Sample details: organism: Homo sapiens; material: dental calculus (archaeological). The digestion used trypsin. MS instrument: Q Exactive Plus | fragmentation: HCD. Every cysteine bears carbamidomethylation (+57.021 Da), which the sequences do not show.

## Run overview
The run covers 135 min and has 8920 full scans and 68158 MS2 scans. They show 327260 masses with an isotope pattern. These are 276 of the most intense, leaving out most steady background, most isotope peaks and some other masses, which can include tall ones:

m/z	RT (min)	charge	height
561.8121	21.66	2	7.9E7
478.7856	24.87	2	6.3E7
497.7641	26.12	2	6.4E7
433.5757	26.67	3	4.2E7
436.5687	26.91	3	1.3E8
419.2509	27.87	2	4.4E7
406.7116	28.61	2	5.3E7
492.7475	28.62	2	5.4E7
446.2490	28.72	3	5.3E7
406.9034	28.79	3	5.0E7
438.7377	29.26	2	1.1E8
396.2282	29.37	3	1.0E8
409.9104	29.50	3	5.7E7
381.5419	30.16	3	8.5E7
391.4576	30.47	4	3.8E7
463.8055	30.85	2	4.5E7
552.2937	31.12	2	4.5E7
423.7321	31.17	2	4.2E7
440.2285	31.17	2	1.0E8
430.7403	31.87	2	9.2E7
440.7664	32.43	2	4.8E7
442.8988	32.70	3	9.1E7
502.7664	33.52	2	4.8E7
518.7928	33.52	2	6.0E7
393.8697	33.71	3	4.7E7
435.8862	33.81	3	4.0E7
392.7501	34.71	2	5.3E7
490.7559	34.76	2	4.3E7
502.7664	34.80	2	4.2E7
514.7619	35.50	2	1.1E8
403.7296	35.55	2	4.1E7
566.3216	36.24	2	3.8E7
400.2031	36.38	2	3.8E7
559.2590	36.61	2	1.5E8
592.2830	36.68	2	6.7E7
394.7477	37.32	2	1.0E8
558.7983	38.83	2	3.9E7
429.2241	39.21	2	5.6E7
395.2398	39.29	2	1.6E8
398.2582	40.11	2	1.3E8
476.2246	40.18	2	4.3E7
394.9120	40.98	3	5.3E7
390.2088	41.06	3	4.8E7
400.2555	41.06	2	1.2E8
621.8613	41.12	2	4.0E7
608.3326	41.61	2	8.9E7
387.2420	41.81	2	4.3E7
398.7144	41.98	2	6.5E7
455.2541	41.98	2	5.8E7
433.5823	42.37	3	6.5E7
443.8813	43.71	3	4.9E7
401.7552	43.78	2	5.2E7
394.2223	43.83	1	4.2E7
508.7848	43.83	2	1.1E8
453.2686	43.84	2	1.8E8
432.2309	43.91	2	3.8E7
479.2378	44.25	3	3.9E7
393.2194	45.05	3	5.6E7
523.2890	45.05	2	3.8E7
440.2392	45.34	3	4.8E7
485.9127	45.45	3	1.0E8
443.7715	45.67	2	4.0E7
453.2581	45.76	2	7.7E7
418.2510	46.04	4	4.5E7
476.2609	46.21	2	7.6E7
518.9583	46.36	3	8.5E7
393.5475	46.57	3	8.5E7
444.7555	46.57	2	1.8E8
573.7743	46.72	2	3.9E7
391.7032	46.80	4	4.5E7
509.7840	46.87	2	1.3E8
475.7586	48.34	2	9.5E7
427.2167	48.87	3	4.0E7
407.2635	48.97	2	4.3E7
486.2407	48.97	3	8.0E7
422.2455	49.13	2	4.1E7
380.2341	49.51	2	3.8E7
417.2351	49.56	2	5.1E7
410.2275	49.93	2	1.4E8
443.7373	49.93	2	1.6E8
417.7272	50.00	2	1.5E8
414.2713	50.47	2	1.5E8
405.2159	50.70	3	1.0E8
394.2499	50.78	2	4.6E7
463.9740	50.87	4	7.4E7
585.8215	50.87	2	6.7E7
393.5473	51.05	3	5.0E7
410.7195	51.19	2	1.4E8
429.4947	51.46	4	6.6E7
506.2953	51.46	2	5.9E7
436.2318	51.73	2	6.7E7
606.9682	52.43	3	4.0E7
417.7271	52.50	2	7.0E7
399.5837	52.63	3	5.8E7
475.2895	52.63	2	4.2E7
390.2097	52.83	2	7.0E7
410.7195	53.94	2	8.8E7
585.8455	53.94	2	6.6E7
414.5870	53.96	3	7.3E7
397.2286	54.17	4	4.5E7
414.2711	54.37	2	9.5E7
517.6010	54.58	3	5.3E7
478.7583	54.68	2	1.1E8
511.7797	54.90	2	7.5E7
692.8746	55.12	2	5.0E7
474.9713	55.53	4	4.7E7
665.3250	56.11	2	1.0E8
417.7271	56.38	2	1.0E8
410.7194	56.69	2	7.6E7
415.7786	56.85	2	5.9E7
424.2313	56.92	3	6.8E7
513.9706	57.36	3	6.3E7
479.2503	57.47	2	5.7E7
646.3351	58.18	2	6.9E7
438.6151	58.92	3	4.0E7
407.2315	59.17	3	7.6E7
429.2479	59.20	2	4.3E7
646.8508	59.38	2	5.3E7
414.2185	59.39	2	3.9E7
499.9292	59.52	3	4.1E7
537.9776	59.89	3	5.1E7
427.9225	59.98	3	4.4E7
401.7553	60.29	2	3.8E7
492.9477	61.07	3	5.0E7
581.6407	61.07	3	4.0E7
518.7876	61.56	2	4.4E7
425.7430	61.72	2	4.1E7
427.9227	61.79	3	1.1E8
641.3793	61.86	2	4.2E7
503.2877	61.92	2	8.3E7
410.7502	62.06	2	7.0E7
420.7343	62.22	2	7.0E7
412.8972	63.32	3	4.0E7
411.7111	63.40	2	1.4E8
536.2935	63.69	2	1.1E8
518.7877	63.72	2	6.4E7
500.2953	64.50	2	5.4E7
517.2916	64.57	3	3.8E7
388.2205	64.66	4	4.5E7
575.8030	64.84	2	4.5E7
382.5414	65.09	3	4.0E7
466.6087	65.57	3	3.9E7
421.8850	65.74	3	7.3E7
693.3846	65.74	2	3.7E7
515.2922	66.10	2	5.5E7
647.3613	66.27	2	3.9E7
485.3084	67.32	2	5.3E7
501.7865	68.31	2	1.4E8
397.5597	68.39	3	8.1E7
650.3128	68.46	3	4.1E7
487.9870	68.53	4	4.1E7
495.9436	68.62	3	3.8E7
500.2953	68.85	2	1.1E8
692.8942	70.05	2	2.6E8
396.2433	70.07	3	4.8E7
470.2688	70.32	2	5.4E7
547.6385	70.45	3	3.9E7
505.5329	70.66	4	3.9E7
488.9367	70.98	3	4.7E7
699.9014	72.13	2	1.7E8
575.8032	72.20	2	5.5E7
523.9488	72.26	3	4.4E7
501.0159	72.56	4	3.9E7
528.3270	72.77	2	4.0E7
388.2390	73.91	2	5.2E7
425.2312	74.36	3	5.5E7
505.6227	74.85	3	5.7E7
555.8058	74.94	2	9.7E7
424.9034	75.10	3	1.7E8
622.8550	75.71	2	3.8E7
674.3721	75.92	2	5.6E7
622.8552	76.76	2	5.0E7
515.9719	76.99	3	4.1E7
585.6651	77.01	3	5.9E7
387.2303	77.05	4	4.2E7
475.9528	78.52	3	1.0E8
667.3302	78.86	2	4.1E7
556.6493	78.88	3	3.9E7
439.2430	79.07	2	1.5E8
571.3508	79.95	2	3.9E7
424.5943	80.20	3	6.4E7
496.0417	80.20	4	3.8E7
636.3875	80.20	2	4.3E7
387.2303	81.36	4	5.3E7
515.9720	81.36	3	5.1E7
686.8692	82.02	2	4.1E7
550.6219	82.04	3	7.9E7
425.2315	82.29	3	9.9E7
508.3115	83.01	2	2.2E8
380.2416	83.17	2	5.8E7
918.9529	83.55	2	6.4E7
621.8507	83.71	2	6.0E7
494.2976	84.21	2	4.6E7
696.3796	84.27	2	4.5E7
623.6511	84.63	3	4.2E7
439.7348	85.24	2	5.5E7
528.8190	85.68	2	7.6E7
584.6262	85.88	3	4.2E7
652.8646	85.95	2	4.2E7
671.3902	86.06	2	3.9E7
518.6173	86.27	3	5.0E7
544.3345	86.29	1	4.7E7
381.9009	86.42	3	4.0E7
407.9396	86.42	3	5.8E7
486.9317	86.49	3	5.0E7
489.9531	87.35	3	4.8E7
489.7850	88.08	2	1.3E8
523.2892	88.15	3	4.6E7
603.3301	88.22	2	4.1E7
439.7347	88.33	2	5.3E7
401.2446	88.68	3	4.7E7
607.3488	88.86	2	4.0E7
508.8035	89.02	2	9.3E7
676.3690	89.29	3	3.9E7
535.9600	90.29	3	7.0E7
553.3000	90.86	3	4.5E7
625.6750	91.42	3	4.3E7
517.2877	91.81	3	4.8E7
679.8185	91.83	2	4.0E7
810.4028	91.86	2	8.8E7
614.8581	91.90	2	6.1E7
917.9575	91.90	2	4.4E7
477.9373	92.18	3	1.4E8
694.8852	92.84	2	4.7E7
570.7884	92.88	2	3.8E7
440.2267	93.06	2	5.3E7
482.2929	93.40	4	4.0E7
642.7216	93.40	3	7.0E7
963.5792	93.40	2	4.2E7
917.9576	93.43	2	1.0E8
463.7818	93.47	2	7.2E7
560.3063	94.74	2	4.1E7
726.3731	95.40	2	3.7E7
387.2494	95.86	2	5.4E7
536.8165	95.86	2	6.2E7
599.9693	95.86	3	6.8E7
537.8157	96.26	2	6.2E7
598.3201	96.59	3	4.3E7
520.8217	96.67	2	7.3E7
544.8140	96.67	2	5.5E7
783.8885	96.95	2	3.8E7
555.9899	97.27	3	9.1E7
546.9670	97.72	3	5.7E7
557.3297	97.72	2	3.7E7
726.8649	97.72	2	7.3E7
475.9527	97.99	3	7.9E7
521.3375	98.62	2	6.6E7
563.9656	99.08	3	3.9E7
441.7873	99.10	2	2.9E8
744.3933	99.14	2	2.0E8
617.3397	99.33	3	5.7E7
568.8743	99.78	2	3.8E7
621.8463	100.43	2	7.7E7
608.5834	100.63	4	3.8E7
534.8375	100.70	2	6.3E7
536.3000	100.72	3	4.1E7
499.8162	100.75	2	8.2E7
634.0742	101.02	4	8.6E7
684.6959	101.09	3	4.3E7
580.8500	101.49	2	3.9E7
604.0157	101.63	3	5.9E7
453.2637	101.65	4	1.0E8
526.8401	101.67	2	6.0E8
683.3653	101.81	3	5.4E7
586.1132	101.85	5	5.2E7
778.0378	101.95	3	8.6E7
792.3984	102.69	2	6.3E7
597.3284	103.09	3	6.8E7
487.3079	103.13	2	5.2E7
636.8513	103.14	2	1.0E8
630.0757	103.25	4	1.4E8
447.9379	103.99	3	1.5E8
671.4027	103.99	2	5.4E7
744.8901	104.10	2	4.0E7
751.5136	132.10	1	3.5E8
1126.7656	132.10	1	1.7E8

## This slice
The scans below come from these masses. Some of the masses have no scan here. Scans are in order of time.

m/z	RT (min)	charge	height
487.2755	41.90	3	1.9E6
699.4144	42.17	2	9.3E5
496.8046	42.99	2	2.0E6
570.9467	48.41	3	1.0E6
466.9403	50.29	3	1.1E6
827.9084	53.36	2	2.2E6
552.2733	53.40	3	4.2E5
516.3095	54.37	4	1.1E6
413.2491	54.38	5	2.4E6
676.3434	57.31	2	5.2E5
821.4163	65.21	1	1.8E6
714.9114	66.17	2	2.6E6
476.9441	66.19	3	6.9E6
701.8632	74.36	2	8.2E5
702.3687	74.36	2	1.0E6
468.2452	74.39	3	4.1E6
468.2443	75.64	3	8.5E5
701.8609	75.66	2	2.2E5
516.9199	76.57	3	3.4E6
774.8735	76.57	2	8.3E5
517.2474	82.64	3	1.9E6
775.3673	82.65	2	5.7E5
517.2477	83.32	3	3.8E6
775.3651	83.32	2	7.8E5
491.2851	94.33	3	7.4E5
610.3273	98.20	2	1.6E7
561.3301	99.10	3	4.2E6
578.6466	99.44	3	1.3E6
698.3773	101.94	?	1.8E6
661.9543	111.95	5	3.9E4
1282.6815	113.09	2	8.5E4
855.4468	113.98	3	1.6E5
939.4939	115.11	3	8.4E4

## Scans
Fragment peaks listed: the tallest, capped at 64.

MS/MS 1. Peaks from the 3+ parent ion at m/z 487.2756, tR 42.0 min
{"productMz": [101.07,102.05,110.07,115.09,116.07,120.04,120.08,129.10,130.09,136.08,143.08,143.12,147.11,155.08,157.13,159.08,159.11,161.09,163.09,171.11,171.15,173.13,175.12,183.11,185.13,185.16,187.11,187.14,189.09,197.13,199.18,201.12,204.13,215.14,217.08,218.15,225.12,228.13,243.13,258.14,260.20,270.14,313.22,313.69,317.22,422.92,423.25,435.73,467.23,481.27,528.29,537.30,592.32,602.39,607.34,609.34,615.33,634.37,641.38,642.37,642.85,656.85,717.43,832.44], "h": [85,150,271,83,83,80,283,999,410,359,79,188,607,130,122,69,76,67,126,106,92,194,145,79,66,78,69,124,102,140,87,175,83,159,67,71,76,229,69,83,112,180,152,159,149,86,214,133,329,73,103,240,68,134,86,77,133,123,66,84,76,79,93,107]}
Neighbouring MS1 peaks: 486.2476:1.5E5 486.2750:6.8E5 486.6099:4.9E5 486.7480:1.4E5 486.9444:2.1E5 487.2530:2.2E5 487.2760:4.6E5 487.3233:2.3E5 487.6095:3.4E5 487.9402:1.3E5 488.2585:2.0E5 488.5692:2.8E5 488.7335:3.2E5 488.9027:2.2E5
Proposed peptides: not identified

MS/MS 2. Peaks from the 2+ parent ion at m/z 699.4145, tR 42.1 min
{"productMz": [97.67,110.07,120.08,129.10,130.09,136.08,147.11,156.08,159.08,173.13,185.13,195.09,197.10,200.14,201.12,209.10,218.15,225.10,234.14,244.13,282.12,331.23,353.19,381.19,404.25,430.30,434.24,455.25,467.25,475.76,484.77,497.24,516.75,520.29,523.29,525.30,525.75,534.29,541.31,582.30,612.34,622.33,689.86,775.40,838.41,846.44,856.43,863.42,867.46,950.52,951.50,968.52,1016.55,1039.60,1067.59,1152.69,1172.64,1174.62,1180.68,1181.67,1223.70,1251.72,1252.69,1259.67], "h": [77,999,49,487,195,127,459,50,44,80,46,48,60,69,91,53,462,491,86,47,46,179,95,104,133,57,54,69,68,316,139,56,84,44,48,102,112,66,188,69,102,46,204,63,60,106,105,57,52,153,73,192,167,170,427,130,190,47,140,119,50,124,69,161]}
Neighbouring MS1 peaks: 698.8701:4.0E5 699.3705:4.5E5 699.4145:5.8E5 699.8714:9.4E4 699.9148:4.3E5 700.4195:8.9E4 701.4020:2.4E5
Proposed peptides: {"LNRIAGGNATVIAK": "90%"}
Peak assignments: {"129.10": "y1-H2O", "130.09": "y1-NH3", "147.11": "y1", "200.14": "a2", "201.12": "y2-NH3", "218.15": "y2", "331.23": "y3", "430.30": "y4", "434.24": "b9++", "475.76": "b10-H2O++", "484.77": "b10++", "525.30": "b11-H2O++", "534.29": "b11++", "867.46": "b9", "950.52": "b10-H2O", "951.50": "b10-NH3", "968.52": "b10", "1039.60": "a11", "1067.59": "b11", "1152.69": "y12-H2O", "1180.68": "b12", "1251.72": "b13"}

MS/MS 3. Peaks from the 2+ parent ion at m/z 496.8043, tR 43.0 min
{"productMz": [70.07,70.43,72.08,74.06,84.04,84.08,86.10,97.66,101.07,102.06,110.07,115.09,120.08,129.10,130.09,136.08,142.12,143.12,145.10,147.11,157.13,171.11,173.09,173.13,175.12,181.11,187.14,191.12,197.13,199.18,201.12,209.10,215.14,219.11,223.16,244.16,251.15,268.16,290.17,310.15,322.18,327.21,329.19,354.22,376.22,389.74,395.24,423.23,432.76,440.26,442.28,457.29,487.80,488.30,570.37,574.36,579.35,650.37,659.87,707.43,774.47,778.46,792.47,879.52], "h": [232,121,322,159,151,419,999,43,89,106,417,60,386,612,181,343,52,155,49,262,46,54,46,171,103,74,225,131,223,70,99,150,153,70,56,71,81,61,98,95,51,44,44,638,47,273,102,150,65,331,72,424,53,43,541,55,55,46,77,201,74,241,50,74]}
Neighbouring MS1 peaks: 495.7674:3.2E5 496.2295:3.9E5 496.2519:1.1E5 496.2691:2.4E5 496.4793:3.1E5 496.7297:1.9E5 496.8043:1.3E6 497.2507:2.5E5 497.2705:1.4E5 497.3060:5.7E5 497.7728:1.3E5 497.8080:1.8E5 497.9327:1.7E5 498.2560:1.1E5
Proposed peptides: {"ITAHLGRPK": "99%"}
Peak assignments: {"70.07": "Imm-P", "74.06": "Imm-T", "84.08": "Imm-K-NH3", "86.10": "Imm-L/I", "110.07": "Imm-H", "129.10": "y1-H2O", "130.09": "y1-NH3", "143.12": "internal-LG-CO", "145.10": "internal-TA-CO", "147.11": "y1", "171.11": "internal-LG", "173.09": "internal-TA", "181.11": "internal-AH-CO", "187.14": "a2", "197.13": "b2-H2O", "209.10": "internal-AH", "215.14": "b2", "223.16": "internal-HL-CO", "244.16": "y2", "251.15": "internal-HL", "268.16": "b3-H2O", "310.15": "internal-TAH", "322.18": "internal-AHL", "327.21": "internal-LGR", "354.22": "y6++", "389.74": "y7++", "395.24": "a4", "423.23": "b4", "440.26": "y8++", "457.29": "y4", "487.80": "precursor-H2O++", "570.37": "y5", "707.43": "y6", "778.46": "y7", "879.52": "y8"}

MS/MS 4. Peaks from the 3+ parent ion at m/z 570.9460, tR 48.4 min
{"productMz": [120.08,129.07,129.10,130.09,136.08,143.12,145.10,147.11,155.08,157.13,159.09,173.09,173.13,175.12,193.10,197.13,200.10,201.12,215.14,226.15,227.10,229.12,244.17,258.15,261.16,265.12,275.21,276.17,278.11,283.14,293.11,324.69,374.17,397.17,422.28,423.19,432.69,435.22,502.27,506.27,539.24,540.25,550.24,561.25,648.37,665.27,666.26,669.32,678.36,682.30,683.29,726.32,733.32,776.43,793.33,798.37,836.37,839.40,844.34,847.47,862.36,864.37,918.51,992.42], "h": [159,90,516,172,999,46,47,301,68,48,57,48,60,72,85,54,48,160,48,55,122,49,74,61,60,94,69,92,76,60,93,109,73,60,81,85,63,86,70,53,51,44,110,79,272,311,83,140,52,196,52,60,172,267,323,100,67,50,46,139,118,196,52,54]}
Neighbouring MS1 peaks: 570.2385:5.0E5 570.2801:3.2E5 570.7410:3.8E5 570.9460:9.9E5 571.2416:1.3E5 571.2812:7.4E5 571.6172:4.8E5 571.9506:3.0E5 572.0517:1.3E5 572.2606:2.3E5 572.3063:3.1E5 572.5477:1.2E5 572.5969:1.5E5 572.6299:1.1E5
Proposed peptides: {"RFMDDQAAGAPEFKK": "99%"}
Peak assignments: {"120.08": "Imm-F", "129.10": "y1-H2O", "130.09": "y1-NH3", "147.11": "y1", "200.10": "internal-AAG", "275.21": "y2", "324.69": "y5++", "374.17": "internal-PEF", "397.17": "b6++", "422.28": "y3", "432.69": "b7++", "435.22": "b3", "550.24": "b4", "648.37": "y5", "665.27": "b5", "776.43": "y7", "793.33": "b6", "836.37": "a7", "847.47": "y8", "864.37": "b7", "918.51": "y9", "992.42": "b9"}

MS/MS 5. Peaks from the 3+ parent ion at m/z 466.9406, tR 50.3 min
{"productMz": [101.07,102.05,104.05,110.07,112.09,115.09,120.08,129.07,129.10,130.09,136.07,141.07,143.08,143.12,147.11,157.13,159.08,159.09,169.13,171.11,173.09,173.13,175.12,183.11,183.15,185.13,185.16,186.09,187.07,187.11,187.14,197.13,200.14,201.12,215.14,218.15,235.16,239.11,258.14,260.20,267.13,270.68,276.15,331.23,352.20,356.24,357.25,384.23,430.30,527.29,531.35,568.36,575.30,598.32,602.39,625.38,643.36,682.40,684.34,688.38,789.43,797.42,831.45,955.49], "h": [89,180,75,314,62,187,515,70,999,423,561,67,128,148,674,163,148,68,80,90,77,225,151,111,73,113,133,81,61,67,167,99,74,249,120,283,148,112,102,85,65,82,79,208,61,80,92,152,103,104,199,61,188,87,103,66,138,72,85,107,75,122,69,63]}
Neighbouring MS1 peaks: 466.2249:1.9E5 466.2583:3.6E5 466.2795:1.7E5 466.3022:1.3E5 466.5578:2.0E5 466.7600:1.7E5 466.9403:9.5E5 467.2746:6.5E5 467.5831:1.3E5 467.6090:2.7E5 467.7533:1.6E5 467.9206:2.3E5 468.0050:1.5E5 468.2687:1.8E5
Compared with scan 2, this peptide measures about 0.99 Da heavier. Shared peaks include scan 2's y1, y2, y3 and y4.
Proposed peptides: {"LNRIAGGN[Deamidated]ATVIAK": "99%"}
Peak assignments: {"112.09": "Imm-R-NH3", "129.10": "y1-H2O", "130.09": "y1-NH3", "147.11": "y1", "186.09": "internal-AGG", "200.14": "a2", "201.12": "y2-NH3", "218.15": "y2", "331.23": "y3", "356.24": "a3", "384.23": "b3", "430.30": "y4", "531.35": "y5", "568.36": "b5", "602.39": "y6", "625.38": "b6", "643.36": "y13++", "682.40": "b7", "797.42": "b8", "831.45": "y9"}

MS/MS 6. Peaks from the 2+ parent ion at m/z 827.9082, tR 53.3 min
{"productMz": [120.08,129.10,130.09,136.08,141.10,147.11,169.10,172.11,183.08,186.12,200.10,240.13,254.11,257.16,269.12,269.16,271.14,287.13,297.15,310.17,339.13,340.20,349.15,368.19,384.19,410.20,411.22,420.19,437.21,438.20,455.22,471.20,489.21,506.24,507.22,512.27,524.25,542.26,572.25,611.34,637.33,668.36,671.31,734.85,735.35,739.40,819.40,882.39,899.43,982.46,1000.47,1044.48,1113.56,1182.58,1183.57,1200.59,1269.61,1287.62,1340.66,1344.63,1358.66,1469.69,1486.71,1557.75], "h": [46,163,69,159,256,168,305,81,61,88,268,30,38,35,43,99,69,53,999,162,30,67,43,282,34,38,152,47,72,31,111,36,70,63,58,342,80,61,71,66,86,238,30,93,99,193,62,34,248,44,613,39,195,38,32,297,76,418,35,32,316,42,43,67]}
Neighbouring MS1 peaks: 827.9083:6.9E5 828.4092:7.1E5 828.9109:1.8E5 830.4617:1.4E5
Proposed peptides: {"PAQASSITCAGVTTYK": "99%"}
Peak assignments: {"129.10": "y1-H2O", "130.09": "y1-NH3", "136.08": "Imm-Y", "141.10": "a2", "147.11": "y1", "169.10": "b2", "172.11": "internal-AQ-CO", "200.10": "internal-AQ", "269.12": "internal-QAS-H2O", "269.16": "a3", "271.14": "internal-AQA", "287.13": "internal-QAS", "297.15": "b3", "310.17": "y2", "340.20": "a4", "368.19": "b4", "411.22": "y3", "437.21": "b5-H2O", "438.20": "b5-NH3", "455.22": "b5", "512.27": "y4", "524.25": "b6-H2O", "542.26": "b6", "611.34": "y5", "637.33": "b7-H2O", "668.36": "y6", "671.31": "y13-NH3++", "734.85": "y14-H2O++", "735.35": "y14-NH3++", "739.40": "y7", "819.40": "precursor-NH3++", "882.39": "y8-NH3", "899.43": "y8", "982.46": "y9-H2O", "1000.47": "y9", "1044.48": "b11", "1113.56": "y10", "1182.58": "y11-H2O", "1183.57": "y11-NH3", "1200.59": "y11", "1269.61": "y12-H2O", "1287.62": "y12", "1340.66": "y13-H2O", "1358.66": "y13", "1469.69": "y14-NH3", "1486.71": "y14", "1557.75": "y15"}

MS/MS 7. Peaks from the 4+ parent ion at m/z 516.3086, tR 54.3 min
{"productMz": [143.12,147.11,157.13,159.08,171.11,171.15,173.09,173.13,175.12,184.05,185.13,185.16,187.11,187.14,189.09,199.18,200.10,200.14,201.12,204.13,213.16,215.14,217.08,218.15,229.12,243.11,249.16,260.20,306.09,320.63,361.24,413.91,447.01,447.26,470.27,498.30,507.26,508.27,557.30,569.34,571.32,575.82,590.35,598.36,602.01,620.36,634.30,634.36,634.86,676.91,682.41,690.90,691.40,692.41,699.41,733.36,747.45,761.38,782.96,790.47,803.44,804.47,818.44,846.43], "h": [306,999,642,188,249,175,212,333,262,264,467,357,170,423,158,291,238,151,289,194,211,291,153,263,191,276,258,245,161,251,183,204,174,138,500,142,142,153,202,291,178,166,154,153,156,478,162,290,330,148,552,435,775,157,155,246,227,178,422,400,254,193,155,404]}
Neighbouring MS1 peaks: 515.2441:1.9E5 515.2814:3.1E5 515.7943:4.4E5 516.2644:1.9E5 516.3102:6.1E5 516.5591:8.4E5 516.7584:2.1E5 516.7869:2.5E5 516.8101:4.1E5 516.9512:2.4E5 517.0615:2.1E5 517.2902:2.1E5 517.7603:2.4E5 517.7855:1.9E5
Proposed peptides: {"RALETKDRPTVILAHTIK": "99%"}
Peak assignments: {"147.11": "y1", "260.20": "y2", "361.24": "y3", "470.27": "b4", "498.30": "y4", "569.34": "y5", "571.32": "b5", "575.82": "b10-H2O++", "634.36": "b11++", "634.86": "b11++ 13C", "682.41": "y6", "690.90": "b12++", "699.41": "b6", "747.45": "b13++", "782.96": "b14++"}

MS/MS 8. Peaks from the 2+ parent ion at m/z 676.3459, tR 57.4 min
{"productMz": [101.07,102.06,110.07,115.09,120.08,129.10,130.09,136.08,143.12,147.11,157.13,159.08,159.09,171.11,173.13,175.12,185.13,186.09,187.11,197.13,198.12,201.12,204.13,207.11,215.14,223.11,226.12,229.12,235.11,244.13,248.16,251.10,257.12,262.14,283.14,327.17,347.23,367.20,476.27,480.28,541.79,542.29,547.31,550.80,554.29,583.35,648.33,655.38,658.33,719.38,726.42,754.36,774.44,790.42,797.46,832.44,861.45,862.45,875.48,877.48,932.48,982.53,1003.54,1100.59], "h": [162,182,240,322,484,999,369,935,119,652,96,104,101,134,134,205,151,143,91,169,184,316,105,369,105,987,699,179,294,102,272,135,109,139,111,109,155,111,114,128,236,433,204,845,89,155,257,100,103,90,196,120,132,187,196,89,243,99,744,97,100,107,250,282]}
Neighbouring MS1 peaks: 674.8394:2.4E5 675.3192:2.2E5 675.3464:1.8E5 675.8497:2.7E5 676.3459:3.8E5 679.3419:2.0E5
Proposed peptides: {"SYPQTNLAEVTK selected as M+1": "90%"}
Peak assignments: {"101.07": "Imm-Q", "102.06": "Imm-E", "129.10": "y1-H2O", "130.09": "y1-NH3", "136.08": "Imm-Y", "147.11": "y1", "157.13": "internal-LA-CO", "173.13": "internal-VT-CO", "185.13": "internal-LA", "198.12": "internal-PQ-CO", "201.12": "internal-VT", "223.11": "a2", "226.12": "internal-PQ", "229.12": "internal-EV", "248.16": "y2", "251.10": "b2", "327.17": "internal-PQT", "347.23": "y3", "476.27": "y4", "541.79": "y10-H2O++", "542.29": "y10-NH3++", "547.31": "y5", "550.80": "y10++", "774.44": "y7", "875.48": "y8", "1003.54": "y9", "1100.59": "y10"}

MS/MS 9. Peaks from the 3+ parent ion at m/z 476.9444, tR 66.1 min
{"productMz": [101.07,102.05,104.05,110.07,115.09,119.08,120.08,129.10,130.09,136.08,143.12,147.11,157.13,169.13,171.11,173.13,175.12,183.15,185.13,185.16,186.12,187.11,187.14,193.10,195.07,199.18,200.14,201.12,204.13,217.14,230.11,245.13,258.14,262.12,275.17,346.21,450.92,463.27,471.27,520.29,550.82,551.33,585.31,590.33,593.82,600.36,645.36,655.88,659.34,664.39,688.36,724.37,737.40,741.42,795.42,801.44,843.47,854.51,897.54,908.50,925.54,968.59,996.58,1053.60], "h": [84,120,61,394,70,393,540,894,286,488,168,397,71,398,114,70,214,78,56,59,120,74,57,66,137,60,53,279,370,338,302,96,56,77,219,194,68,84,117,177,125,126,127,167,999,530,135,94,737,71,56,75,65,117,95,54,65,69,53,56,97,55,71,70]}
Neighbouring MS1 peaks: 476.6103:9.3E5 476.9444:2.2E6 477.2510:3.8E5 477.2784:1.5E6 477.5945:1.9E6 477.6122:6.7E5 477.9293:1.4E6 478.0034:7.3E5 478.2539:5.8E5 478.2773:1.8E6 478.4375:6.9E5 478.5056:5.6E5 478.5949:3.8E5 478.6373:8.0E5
Proposed peptides: {"KVAVVGHFPFAQK selected as M+1": "85%"}
Peak assignments: {"101.07": "Imm-Q", "110.07": "Imm-H", "120.08": "Imm-F", "129.10": "y1-H2O", "130.09": "y1-NH3", "147.11": "y1", "258.14": "y2-NH3", "275.17": "y2", "346.21": "y3", "590.33": "y5", "737.40": "y6"}

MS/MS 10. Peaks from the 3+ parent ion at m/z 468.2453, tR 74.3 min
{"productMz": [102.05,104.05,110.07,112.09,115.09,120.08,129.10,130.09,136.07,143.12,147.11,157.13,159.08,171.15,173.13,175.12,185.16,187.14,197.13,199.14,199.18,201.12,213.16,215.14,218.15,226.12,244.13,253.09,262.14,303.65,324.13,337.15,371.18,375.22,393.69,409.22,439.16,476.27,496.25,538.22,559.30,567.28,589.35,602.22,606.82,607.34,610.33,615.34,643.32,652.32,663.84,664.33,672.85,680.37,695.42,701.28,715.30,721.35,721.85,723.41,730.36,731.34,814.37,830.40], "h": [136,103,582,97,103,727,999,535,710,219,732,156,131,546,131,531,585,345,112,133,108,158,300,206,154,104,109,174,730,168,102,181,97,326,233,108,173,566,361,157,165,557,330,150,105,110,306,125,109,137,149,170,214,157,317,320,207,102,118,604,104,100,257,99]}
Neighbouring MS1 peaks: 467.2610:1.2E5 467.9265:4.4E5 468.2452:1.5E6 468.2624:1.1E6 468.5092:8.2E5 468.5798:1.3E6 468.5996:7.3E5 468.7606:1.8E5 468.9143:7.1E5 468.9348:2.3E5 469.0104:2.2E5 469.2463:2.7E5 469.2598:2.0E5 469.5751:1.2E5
Proposed peptides: {"VGEHDYLLTLDK": "99%"}
Peak assignments: {"102.05": "Imm-E", "110.07": "Imm-H", "129.10": "a2", "130.09": "y1-NH3", "136.07": "Imm-Y", "147.11": "y1", "244.13": "y2-H2O", "262.14": "y2", "324.13": "internal-GEH", "375.22": "y3", "439.16": "internal-GEHD", "476.27": "y4", "538.22": "b5", "559.30": "y9++", "589.35": "y5", "643.32": "y11-H2O++", "652.32": "y11++", "701.28": "b6", "814.37": "b7"}

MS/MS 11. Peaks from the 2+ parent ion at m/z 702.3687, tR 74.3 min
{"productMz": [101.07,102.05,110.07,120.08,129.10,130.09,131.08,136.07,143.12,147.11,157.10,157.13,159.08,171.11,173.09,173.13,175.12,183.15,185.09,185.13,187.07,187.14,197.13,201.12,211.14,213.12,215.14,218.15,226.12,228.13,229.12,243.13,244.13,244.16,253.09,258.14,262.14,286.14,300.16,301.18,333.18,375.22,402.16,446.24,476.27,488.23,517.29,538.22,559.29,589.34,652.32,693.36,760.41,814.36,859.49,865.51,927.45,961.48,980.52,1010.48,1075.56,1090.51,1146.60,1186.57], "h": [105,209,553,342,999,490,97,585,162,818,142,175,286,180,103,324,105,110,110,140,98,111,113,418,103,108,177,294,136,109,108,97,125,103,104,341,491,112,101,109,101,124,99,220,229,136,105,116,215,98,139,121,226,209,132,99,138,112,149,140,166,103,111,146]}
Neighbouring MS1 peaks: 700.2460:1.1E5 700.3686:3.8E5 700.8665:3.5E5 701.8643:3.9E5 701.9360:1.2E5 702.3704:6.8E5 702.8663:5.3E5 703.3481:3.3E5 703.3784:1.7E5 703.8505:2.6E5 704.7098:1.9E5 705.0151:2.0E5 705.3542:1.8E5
Proposed peptides: {"VGEHDYLLTLDK selected as M+1": "99%"}
Peak assignments: {"102.05": "Imm-E", "110.07": "Imm-H", "129.10": "a2", "130.09": "y1-NH3", "136.07": "Imm-Y", "147.11": "y1", "157.10": "b2", "159.08": "internal-GE-CO", "187.07": "internal-GE", "187.14": "internal-LT-CO", "197.13": "internal-LT-H2O", "201.12": "internal-LD-CO", "215.14": "internal-LT", "229.12": "internal-LD", "244.13": "y2-H2O", "253.09": "internal-HD", "258.14": "a3", "262.14": "y2", "286.14": "b3", "375.22": "y3", "476.27": "y4", "538.22": "b5", "559.29": "y9++", "652.32": "y11++", "814.36": "b7", "865.51": "y7", "927.45": "b8", "980.52": "y8", "1010.48": "b9-H2O"}

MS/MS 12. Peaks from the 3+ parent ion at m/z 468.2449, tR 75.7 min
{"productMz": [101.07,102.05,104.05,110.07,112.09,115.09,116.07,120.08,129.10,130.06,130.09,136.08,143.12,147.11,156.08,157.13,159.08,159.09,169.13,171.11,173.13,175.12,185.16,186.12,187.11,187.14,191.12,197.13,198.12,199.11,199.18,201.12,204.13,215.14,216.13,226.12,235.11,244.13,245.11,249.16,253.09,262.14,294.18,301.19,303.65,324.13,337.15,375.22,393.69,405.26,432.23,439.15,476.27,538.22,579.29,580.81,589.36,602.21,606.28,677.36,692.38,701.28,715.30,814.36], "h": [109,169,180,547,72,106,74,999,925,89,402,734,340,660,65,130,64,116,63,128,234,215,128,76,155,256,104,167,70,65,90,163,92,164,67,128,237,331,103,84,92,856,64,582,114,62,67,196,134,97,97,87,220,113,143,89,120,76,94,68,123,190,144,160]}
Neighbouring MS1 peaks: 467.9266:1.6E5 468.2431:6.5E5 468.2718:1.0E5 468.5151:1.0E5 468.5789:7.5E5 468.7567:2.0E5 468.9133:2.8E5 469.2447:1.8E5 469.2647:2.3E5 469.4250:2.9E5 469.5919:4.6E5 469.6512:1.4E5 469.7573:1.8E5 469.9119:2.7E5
Same precursor as scan 10. Shared peaks include that scan's b5, b6, b7, y1, y2, y3, y4 and y5.
Proposed peptides: {"VGEHDYLLTLDK": "99%"}
Peak assignments: {"102.05": "Imm-E", "110.07": "Imm-H", "129.10": "a2", "130.09": "y1-NH3", "136.08": "Imm-Y", "147.11": "y1", "187.14": "internal-LT-CO", "197.13": "internal-LT-H2O", "215.14": "internal-LT", "244.13": "y2-H2O", "245.11": "y2-NH3", "253.09": "internal-HD", "262.14": "y2", "324.13": "internal-GEH", "375.22": "y3", "439.15": "internal-GEHD", "476.27": "y4", "538.22": "b5", "589.36": "y5", "701.28": "b6", "814.36": "b7"}

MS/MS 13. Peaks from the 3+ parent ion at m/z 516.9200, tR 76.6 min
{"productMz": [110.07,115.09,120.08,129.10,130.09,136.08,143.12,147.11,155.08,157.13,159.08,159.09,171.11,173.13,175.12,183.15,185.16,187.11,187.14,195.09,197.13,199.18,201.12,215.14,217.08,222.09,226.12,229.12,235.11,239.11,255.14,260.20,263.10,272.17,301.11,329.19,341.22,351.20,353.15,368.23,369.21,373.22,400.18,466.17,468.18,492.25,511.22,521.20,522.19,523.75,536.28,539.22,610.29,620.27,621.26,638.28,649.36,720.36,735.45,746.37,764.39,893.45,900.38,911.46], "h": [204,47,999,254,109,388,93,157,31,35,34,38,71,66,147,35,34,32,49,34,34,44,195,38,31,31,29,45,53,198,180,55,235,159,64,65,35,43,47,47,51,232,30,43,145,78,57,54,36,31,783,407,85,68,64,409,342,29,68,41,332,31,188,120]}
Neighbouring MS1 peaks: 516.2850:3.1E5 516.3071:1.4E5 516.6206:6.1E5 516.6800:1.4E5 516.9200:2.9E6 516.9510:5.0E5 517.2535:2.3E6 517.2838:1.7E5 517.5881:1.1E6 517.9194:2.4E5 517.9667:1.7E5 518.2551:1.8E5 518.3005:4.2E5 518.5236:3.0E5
Proposed peptides: {"THNDAVFDIYTPR": "99%"}
Peak assignments: {"110.07": "Imm-H", "120.08": "Imm-F", "136.08": "Imm-Y", "143.12": "internal-AV-CO", "171.11": "internal-AV", "175.12": "y1", "201.12": "internal-DI-CO", "229.12": "internal-DI", "235.11": "internal-FD-CO", "239.11": "b2", "255.14": "y2-NH3", "263.10": "internal-FD", "272.17": "y2", "301.11": "internal-NDA", "353.15": "b3", "373.22": "y3", "400.18": "internal-NDAV", "468.18": "b4", "511.22": "a5", "521.20": "b5-H2O", "522.19": "b5-NH3", "536.28": "y4", "539.22": "b5", "610.29": "a6", "620.27": "b6-H2O", "621.26": "b6-NH3", "638.28": "b6", "649.36": "y5", "746.37": "y6-H2O", "764.39": "y6", "893.45": "y7-H2O", "900.38": "b8", "911.46": "y7"}

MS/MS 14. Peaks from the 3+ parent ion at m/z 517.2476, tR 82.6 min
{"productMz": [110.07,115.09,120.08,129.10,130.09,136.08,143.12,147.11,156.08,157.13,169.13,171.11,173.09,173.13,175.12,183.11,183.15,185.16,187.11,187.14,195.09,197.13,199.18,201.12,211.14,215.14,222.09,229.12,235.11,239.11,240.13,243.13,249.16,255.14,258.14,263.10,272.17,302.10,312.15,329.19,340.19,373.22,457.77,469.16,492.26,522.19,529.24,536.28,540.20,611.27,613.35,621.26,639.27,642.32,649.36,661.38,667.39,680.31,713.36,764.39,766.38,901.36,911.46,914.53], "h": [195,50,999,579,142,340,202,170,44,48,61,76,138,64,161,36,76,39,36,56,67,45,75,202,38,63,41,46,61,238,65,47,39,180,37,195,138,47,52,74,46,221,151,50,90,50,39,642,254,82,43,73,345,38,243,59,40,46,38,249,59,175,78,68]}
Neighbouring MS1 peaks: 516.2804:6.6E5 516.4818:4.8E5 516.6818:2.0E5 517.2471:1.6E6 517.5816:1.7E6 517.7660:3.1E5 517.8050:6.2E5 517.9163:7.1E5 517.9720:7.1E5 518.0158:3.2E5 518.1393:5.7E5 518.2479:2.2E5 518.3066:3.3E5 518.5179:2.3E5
Compared with scan 13, this peptide measures about 0.98 Da heavier. Shared peaks include scan 13's b2, y1, y2, y3, y4, y5, y6 and y7. Moved by the same mass: scan 13's b4 to 469.16, b5 to 540.20, b6 to 639.27, b8 to 901.36.
Proposed peptides: {"THN[Deamidated]DAVFDIYTPR": "98%"}
Peak assignments: {"110.07": "Imm-H", "120.08": "Imm-F", "136.08": "Imm-Y", "143.12": "internal-AV-CO", "171.11": "internal-AV", "175.12": "y1", "201.12": "internal-DI-CO", "229.12": "internal-DI", "235.11": "internal-FD-CO", "239.11": "b2", "255.14": "y2-NH3", "263.10": "internal-FD", "272.17": "y2", "302.10": "internal-N[Deamidated]DA", "373.22": "y3", "469.16": "b4", "522.19": "b5-H2O", "536.28": "y4", "540.20": "b5", "611.27": "a6", "621.26": "b6-H2O", "639.27": "b6", "649.36": "y5", "764.39": "y6", "901.36": "b8", "911.46": "y7"}

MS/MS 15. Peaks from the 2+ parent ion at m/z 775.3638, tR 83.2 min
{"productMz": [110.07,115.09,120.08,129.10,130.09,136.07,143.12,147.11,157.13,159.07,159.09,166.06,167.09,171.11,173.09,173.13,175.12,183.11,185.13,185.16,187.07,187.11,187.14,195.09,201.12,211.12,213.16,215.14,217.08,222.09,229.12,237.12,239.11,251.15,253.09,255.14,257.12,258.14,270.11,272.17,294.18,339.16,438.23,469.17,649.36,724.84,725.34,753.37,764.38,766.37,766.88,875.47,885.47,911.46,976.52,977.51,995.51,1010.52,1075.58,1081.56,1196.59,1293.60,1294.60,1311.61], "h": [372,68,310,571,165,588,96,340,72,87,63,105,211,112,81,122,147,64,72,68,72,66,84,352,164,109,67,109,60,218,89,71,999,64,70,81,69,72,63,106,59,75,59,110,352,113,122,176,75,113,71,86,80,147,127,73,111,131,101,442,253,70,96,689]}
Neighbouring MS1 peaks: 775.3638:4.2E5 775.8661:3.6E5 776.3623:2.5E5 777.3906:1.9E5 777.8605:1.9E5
The same neutral mass as scan 14, in a different charge state. The peaks in common include scan 14's b2, b4, y1, y2, y5, y6 and y7.
Proposed peptides: {"THN[Deamidated]DAVFDIYTPR": "99%"}
Peak assignments: {"110.07": "Imm-H", "120.08": "Imm-F", "136.07": "Imm-Y", "143.12": "internal-AV-CO", "159.07": "internal-DA-CO", "171.11": "internal-AV", "175.12": "y1", "187.07": "internal-DA", "201.12": "internal-DI-CO", "211.12": "a2", "229.12": "internal-DI", "239.11": "b2", "253.09": "internal-HN[Deamidated]", "255.14": "y2-NH3", "272.17": "y2", "469.17": "b4", "649.36": "y5", "724.84": "y12++", "725.34": "y12++ 13C", "764.38": "y6", "911.46": "y7", "1010.52": "y8", "1081.56": "y9", "1196.59": "y10", "1293.60": "y11-H2O", "1294.60": "y11-H2O 13C", "1311.61": "y11"}

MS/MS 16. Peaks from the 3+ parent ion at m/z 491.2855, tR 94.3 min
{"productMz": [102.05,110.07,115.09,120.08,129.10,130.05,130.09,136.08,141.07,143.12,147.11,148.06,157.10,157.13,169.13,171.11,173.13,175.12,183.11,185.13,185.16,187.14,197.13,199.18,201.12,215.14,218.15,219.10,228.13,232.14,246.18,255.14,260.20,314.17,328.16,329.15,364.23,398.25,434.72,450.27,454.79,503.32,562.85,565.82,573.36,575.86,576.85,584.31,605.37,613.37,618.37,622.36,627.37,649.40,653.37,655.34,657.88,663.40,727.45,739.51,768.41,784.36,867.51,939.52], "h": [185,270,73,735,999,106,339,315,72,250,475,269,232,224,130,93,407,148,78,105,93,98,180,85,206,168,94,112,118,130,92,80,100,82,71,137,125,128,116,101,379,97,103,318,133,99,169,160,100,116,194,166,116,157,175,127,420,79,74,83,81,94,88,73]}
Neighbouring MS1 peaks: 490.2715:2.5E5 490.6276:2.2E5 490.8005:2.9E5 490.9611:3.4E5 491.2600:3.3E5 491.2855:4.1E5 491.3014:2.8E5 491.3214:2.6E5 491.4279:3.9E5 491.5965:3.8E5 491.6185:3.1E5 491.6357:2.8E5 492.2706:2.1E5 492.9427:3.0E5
Proposed peptides: {"GVAIGNRLLSFAPR selected as M+1": "35%"}
Peak assignments: {"120.08": "Imm-F", "129.10": "a2", "157.10": "b2", "175.12": "y1", "228.13": "b3", "255.14": "y2-NH3", "565.82": "y10++", "622.36": "y11++", "657.88": "y12++"}

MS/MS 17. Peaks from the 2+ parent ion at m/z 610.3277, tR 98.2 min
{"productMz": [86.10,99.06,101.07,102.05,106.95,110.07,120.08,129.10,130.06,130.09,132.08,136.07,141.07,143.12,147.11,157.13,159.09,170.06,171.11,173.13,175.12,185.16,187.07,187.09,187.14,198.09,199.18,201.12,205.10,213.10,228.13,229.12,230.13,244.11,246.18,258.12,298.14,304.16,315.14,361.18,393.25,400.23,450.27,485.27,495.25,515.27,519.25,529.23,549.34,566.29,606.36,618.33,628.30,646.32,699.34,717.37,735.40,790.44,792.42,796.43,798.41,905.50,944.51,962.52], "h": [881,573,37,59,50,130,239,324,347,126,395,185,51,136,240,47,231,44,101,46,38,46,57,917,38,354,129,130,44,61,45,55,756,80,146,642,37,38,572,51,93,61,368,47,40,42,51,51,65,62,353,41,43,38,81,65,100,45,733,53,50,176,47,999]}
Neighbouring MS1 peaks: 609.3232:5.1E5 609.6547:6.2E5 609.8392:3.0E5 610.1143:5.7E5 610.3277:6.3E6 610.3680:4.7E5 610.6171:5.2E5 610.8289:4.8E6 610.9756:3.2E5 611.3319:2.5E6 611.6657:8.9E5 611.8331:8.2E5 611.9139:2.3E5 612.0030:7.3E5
Proposed peptides: {"AWGLGEGVGFVK": "99%"}
Peak assignments: {"86.10": "Imm-L/I", "102.05": "Imm-E", "120.08": "Imm-F", "129.10": "y1-H2O", "130.09": "y1-NH3", "143.12": "internal-GL-CO", "147.11": "y1", "159.09": "Imm-W", "171.11": "internal-GL", "187.07": "internal-GE", "205.10": "internal-GF", "228.13": "internal-GLG", "230.13": "a2", "246.18": "y2", "258.12": "b2", "304.16": "internal-VGF", "315.14": "b3", "361.18": "internal-GVGF", "393.25": "y3", "450.27": "y4", "549.34": "y5", "566.29": "y11-NH3++", "606.36": "y6", "735.40": "y7", "792.42": "y8", "905.50": "y9", "944.51": "y10-H2O", "962.52": "y10"}

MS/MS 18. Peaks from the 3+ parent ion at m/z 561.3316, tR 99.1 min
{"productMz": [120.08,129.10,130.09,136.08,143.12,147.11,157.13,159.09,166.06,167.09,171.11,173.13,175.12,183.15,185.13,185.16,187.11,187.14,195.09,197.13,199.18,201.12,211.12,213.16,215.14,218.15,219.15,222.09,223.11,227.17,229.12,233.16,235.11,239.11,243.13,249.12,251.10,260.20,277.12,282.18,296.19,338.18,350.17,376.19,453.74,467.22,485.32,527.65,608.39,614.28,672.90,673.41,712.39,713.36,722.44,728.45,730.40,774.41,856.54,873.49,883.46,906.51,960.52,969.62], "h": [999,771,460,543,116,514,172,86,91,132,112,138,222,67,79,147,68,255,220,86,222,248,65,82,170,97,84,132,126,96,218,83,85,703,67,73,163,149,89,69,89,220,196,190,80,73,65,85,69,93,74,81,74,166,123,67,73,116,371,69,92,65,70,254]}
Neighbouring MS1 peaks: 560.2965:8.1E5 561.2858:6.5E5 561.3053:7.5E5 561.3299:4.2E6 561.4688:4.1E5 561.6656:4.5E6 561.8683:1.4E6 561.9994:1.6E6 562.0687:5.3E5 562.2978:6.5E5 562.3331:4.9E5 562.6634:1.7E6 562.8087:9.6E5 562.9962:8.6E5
Proposed peptides: {"THVEFVLGQIRAALK": "99%"}
Peak assignments: {"120.08": "Imm-F", "129.10": "y1-H2O", "130.09": "y1-NH3", "143.12": "internal-LG-CO", "147.11": "y1", "157.13": "internal-AL-CO", "171.11": "internal-LG", "185.13": "internal-AL", "185.16": "internal-VL-CO", "201.12": "internal-VE-CO", "211.12": "a2", "213.16": "internal-VL", "229.12": "internal-VE", "239.11": "b2", "249.12": "internal-EF-CO", "260.20": "y2", "277.12": "internal-EF", "338.18": "b3", "376.19": "internal-VEF", "467.22": "b4", "485.32": "y9++", "527.65": "y14+++", "672.90": "y12++", "673.41": "y12++ 13C", "713.36": "b6", "722.44": "y13++", "856.54": "y8", "883.46": "b8", "969.62": "y9"}

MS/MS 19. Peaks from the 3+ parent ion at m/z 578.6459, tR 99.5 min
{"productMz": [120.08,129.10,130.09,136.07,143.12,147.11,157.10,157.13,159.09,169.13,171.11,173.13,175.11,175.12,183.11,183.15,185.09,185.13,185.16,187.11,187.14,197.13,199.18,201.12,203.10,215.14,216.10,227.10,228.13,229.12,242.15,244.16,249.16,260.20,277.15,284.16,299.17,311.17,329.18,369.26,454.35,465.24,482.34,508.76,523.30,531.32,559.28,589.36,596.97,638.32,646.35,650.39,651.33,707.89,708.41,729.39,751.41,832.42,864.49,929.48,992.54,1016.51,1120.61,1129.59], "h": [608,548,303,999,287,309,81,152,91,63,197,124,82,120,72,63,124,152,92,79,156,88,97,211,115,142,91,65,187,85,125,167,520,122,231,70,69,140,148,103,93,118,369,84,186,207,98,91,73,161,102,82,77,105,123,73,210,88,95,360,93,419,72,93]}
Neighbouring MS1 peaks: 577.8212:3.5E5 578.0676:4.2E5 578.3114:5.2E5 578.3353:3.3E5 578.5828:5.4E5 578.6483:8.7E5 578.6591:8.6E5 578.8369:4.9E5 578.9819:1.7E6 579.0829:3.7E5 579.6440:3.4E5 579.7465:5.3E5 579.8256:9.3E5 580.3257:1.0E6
Proposed peptides: {"IYLNTISPWDLRDK": "99%"}
Peak assignments: {"129.10": "y1-H2O", "130.09": "y1-NH3", "136.07": "Imm-Y", "147.11": "y1", "159.09": "Imm-W", "249.16": "a2", "277.15": "b2", "311.17": "internal-LNT-H2O", "329.18": "internal-LNT", "465.24": "y7++", "508.76": "y8++", "531.32": "y4", "646.35": "y5", "729.39": "y12++", "832.42": "y6", "929.48": "y7", "1016.51": "y8", "1129.59": "y9"}

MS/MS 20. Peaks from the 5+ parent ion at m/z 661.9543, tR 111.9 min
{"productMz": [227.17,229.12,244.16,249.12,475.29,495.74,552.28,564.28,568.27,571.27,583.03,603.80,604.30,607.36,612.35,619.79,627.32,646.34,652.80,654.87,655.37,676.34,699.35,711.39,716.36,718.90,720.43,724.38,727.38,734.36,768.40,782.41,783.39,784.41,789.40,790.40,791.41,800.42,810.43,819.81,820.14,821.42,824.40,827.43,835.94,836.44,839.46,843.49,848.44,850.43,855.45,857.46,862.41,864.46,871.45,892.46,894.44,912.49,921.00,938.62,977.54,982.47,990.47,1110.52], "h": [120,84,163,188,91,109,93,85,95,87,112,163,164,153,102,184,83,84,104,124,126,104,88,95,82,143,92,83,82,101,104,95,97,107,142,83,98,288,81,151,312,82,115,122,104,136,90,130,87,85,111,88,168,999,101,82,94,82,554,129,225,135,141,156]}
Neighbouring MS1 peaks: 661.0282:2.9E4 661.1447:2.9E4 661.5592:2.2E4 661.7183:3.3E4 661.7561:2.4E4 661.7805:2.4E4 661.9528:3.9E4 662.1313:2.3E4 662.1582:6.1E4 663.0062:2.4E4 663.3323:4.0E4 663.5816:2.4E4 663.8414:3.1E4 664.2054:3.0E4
Proposed peptides: {"TFYARGQTGQQLLIGAYQALERQVHAGTVK selected as M+1": "98%"}
Peak assignments: {"227.17": "internal-LL", "249.12": "b2", "475.29": "y5", "612.35": "y6", "619.79": "b11++", "646.34": "y12-NH3++", "654.87": "y12++", "655.37": "y12++ 13C", "676.34": "b12++", "718.90": "y13++", "724.38": "b13-NH3++", "791.41": "y14-H2O++", "800.42": "y14++", "824.40": "b7", "827.43": "y15-NH3++", "835.94": "y15++", "836.44": "y15++ 13C", "839.46": "y8", "855.45": "y16-H2O++", "864.46": "y16++", "912.49": "y17-NH3++", "921.00": "y17++", "977.54": "y18++", "982.47": "b9", "1110.52": "b10"}

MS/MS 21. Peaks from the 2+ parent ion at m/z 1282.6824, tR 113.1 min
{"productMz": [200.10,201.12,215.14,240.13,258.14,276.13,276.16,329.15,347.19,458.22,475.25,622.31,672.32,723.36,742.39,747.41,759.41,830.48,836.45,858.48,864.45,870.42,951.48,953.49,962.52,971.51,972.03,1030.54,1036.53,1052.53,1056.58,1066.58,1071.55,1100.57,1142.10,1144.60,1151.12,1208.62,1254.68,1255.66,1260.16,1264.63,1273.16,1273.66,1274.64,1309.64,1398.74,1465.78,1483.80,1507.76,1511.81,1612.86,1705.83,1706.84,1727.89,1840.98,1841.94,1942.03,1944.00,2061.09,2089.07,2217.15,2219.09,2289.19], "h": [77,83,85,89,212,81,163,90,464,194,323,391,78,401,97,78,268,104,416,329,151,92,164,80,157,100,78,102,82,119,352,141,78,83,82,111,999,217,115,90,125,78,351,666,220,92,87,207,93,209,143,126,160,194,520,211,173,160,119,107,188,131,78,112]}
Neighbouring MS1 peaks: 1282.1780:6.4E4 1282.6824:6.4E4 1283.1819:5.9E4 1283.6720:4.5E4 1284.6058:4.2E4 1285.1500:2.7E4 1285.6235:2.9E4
Proposed peptides: {"FDGLAVRVPTPTGSLTDLTFQAEK selected as M+1": "99%"}
Peak assignments: {"200.10": "internal-QA", "201.12": "internal-SL", "215.14": "internal-LT", "258.14": "y2-H2O", "276.16": "y2", "329.15": "internal-QAE", "347.19": "y3", "458.22": "y4-NH3", "475.25": "y4", "622.31": "y5", "723.36": "y6", "742.39": "b7-NH3", "747.41": "b15-H2O++", "759.41": "b7", "830.48": "a8", "836.45": "y7", "858.48": "b8", "864.45": "b17++", "951.48": "y8", "962.52": "b19-H2O++", "971.51": "b19++", "972.03": "y18-H2O++", "1030.54": "y19++", "1036.53": "b20-NH3++", "1052.53": "y9", "1056.58": "b10", "1100.57": "b21-NH3++", "1142.10": "y22-H2O++", "1144.60": "b22++", "1151.12": "y22++", "1208.62": "y23++", "1254.68": "b12", "1273.16": "precursor-H2O++", "1273.66": "precursor-NH3++", "1309.64": "y12", "1398.74": "b14", "1507.76": "y14", "1511.81": "b15", "1612.86": "b16", "1705.83": "y16", "1706.84": "y16 13C", "1727.89": "b17", "1840.98": "b18", "1942.03": "b19", "1944.00": "y18-NH3", "2061.09": "a20", "2089.07": "b20", "2217.15": "b21"}

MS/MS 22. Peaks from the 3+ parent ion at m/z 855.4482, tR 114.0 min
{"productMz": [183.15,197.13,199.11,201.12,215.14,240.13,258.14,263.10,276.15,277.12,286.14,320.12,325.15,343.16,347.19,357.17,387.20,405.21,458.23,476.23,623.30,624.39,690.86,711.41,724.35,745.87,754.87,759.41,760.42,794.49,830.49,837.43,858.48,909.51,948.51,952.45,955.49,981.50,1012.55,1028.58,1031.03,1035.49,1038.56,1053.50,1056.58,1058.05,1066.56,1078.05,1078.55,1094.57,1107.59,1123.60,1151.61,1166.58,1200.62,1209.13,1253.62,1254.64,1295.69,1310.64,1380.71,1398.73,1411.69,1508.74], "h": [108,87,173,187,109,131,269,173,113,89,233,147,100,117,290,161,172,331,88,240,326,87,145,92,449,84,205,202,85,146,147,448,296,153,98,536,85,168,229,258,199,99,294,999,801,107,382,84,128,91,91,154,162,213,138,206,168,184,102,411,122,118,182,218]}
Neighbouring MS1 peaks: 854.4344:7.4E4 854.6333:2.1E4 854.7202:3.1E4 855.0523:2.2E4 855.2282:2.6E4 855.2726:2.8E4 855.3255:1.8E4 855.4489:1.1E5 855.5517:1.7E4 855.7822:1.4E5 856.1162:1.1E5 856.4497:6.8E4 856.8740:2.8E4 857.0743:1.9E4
Proposed peptides: {"FDGLAVRVPTPTGSLTDLTFQ[Deamidated]AEK": "99%"}
Peak assignments: {"197.13": "internal-VP", "199.11": "internal-PT", "201.12": "internal-SL", "215.14": "internal-LT", "258.14": "y2-H2O", "263.10": "b2", "276.15": "y2", "277.12": "internal-FQ[Deamidated]", "286.14": "internal-DGL", "320.12": "b3", "343.16": "internal-PTGS", "347.19": "y3", "357.17": "internal-DGLA", "458.23": "y4-H2O", "476.23": "y4", "623.30": "y5", "690.86": "b14-H2O++", "724.35": "y6", "745.87": "y14-H2O++", "754.87": "y14++", "759.41": "b7", "830.49": "a8", "837.43": "y7", "858.48": "b8", "952.45": "y8", "981.50": "y18++", "1028.58": "a10", "1031.03": "y19++", "1035.49": "y9-H2O", "1038.56": "b10-H2O", "1053.50": "y9", "1056.58": "b10", "1058.05": "y20-NH3++", "1066.56": "y20++", "1151.61": "y22++", "1166.58": "y10", "1209.13": "y23++", "1253.62": "y11", "1310.64": "y12", "1380.71": "b14-H2O", "1398.73": "b14", "1411.69": "y13", "1508.74": "y14"}

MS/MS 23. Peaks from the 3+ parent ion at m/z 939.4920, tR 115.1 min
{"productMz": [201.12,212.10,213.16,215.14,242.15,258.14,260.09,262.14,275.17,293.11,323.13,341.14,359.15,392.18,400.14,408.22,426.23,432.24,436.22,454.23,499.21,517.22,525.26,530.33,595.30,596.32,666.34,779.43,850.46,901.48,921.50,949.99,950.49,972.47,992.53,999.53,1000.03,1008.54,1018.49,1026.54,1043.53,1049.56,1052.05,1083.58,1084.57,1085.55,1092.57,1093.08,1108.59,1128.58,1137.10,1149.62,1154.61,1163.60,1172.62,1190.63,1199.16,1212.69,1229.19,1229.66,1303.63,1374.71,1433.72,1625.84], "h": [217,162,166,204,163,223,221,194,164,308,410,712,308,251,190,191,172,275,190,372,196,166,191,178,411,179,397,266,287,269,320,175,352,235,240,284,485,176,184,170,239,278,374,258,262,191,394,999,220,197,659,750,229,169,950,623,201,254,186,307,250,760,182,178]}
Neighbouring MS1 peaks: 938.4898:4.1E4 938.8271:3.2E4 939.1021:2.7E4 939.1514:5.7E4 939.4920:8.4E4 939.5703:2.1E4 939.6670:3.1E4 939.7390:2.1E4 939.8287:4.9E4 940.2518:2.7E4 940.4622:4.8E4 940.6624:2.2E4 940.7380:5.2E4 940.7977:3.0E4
Proposed peptides: {"EAGTIAGLSVDRIVNEPTAAALAYGLDK selected as M+1": "90%"}
Peak assignments: {"201.12": "internal-LS", "213.16": "internal-IV", "215.14": "internal-TI", "242.15": "internal-IAG", "258.14": "internal-GLS", "262.14": "y2", "341.14": "b4-H2O", "359.15": "b4", "432.24": "y4", "454.23": "b5-H2O", "525.26": "b6-H2O", "595.30": "y5", "666.34": "y6", "779.43": "y7", "850.46": "y8", "901.48": "y17++", "921.50": "y9", "949.99": "y18-H2O++", "950.49": "y18-NH3++", "992.53": "y10", "999.53": "y19-H2O++", "1000.03": "y19-NH3++", "1008.54": "y19++", "1043.53": "y20-NH3++", "1052.05": "y20++", "1108.59": "y21++", "1128.58": "y22-NH3++", "1137.10": "y22++", "1172.62": "y23++", "1190.63": "y12", "1433.72": "y14", "1625.84": "b16"}

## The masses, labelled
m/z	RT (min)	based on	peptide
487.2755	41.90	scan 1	not assigned
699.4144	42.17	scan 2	LNRIAGGNATVIAK
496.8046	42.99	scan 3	ITAHLGRPK
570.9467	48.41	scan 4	RFMDDQAAGAPEFKK
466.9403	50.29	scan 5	LNRIAGGN[Deamidated]ATVIAK
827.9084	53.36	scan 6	PAQASSITCAGVTTYK
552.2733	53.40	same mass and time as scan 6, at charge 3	PAQASSITCAGVTTYK
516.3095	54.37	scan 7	RALETKDRPTVILAHTIK
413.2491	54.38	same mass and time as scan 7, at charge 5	RALETKDRPTVILAHTIK
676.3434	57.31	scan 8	SYPQTNLAEVTK selected as M+1
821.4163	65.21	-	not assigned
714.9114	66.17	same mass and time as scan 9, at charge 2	KVAVVGHFPFAQK selected as M+1
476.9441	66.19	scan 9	KVAVVGHFPFAQK selected as M+1
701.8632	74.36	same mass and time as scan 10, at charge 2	VGEHDYLLTLDK
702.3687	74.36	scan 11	VGEHDYLLTLDK selected as M+1
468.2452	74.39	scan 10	VGEHDYLLTLDK
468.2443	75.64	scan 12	VGEHDYLLTLDK
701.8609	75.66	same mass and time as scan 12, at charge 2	VGEHDYLLTLDK
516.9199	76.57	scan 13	THNDAVFDIYTPR
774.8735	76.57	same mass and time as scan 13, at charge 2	THNDAVFDIYTPR
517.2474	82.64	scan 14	THN[Deamidated]DAVFDIYTPR
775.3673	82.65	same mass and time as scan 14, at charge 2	THN[Deamidated]DAVFDIYTPR
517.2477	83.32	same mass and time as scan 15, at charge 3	THN[Deamidated]DAVFDIYTPR
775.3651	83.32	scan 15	THN[Deamidated]DAVFDIYTPR
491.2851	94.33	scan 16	GVAIGNRLLSFAPR selected as M+1 (only a guess)
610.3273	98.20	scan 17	AWGLGEGVGFVK
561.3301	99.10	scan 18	THVEFVLGQIRAALK
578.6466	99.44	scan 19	IYLNTISPWDLRDK
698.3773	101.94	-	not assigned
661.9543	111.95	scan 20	TFYARGQTGQQLLIGAYQALERQVHAGTVK selected as M+1
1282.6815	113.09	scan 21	FDGLAVRVPTPTGSLTDLTFQAEK selected as M+1
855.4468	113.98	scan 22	FDGLAVRVPTPTGSLTDLTFQ[Deamidated]AEK
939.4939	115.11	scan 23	EAGTIAGLSVDRIVNEPTAAALAYGLDK selected as M+1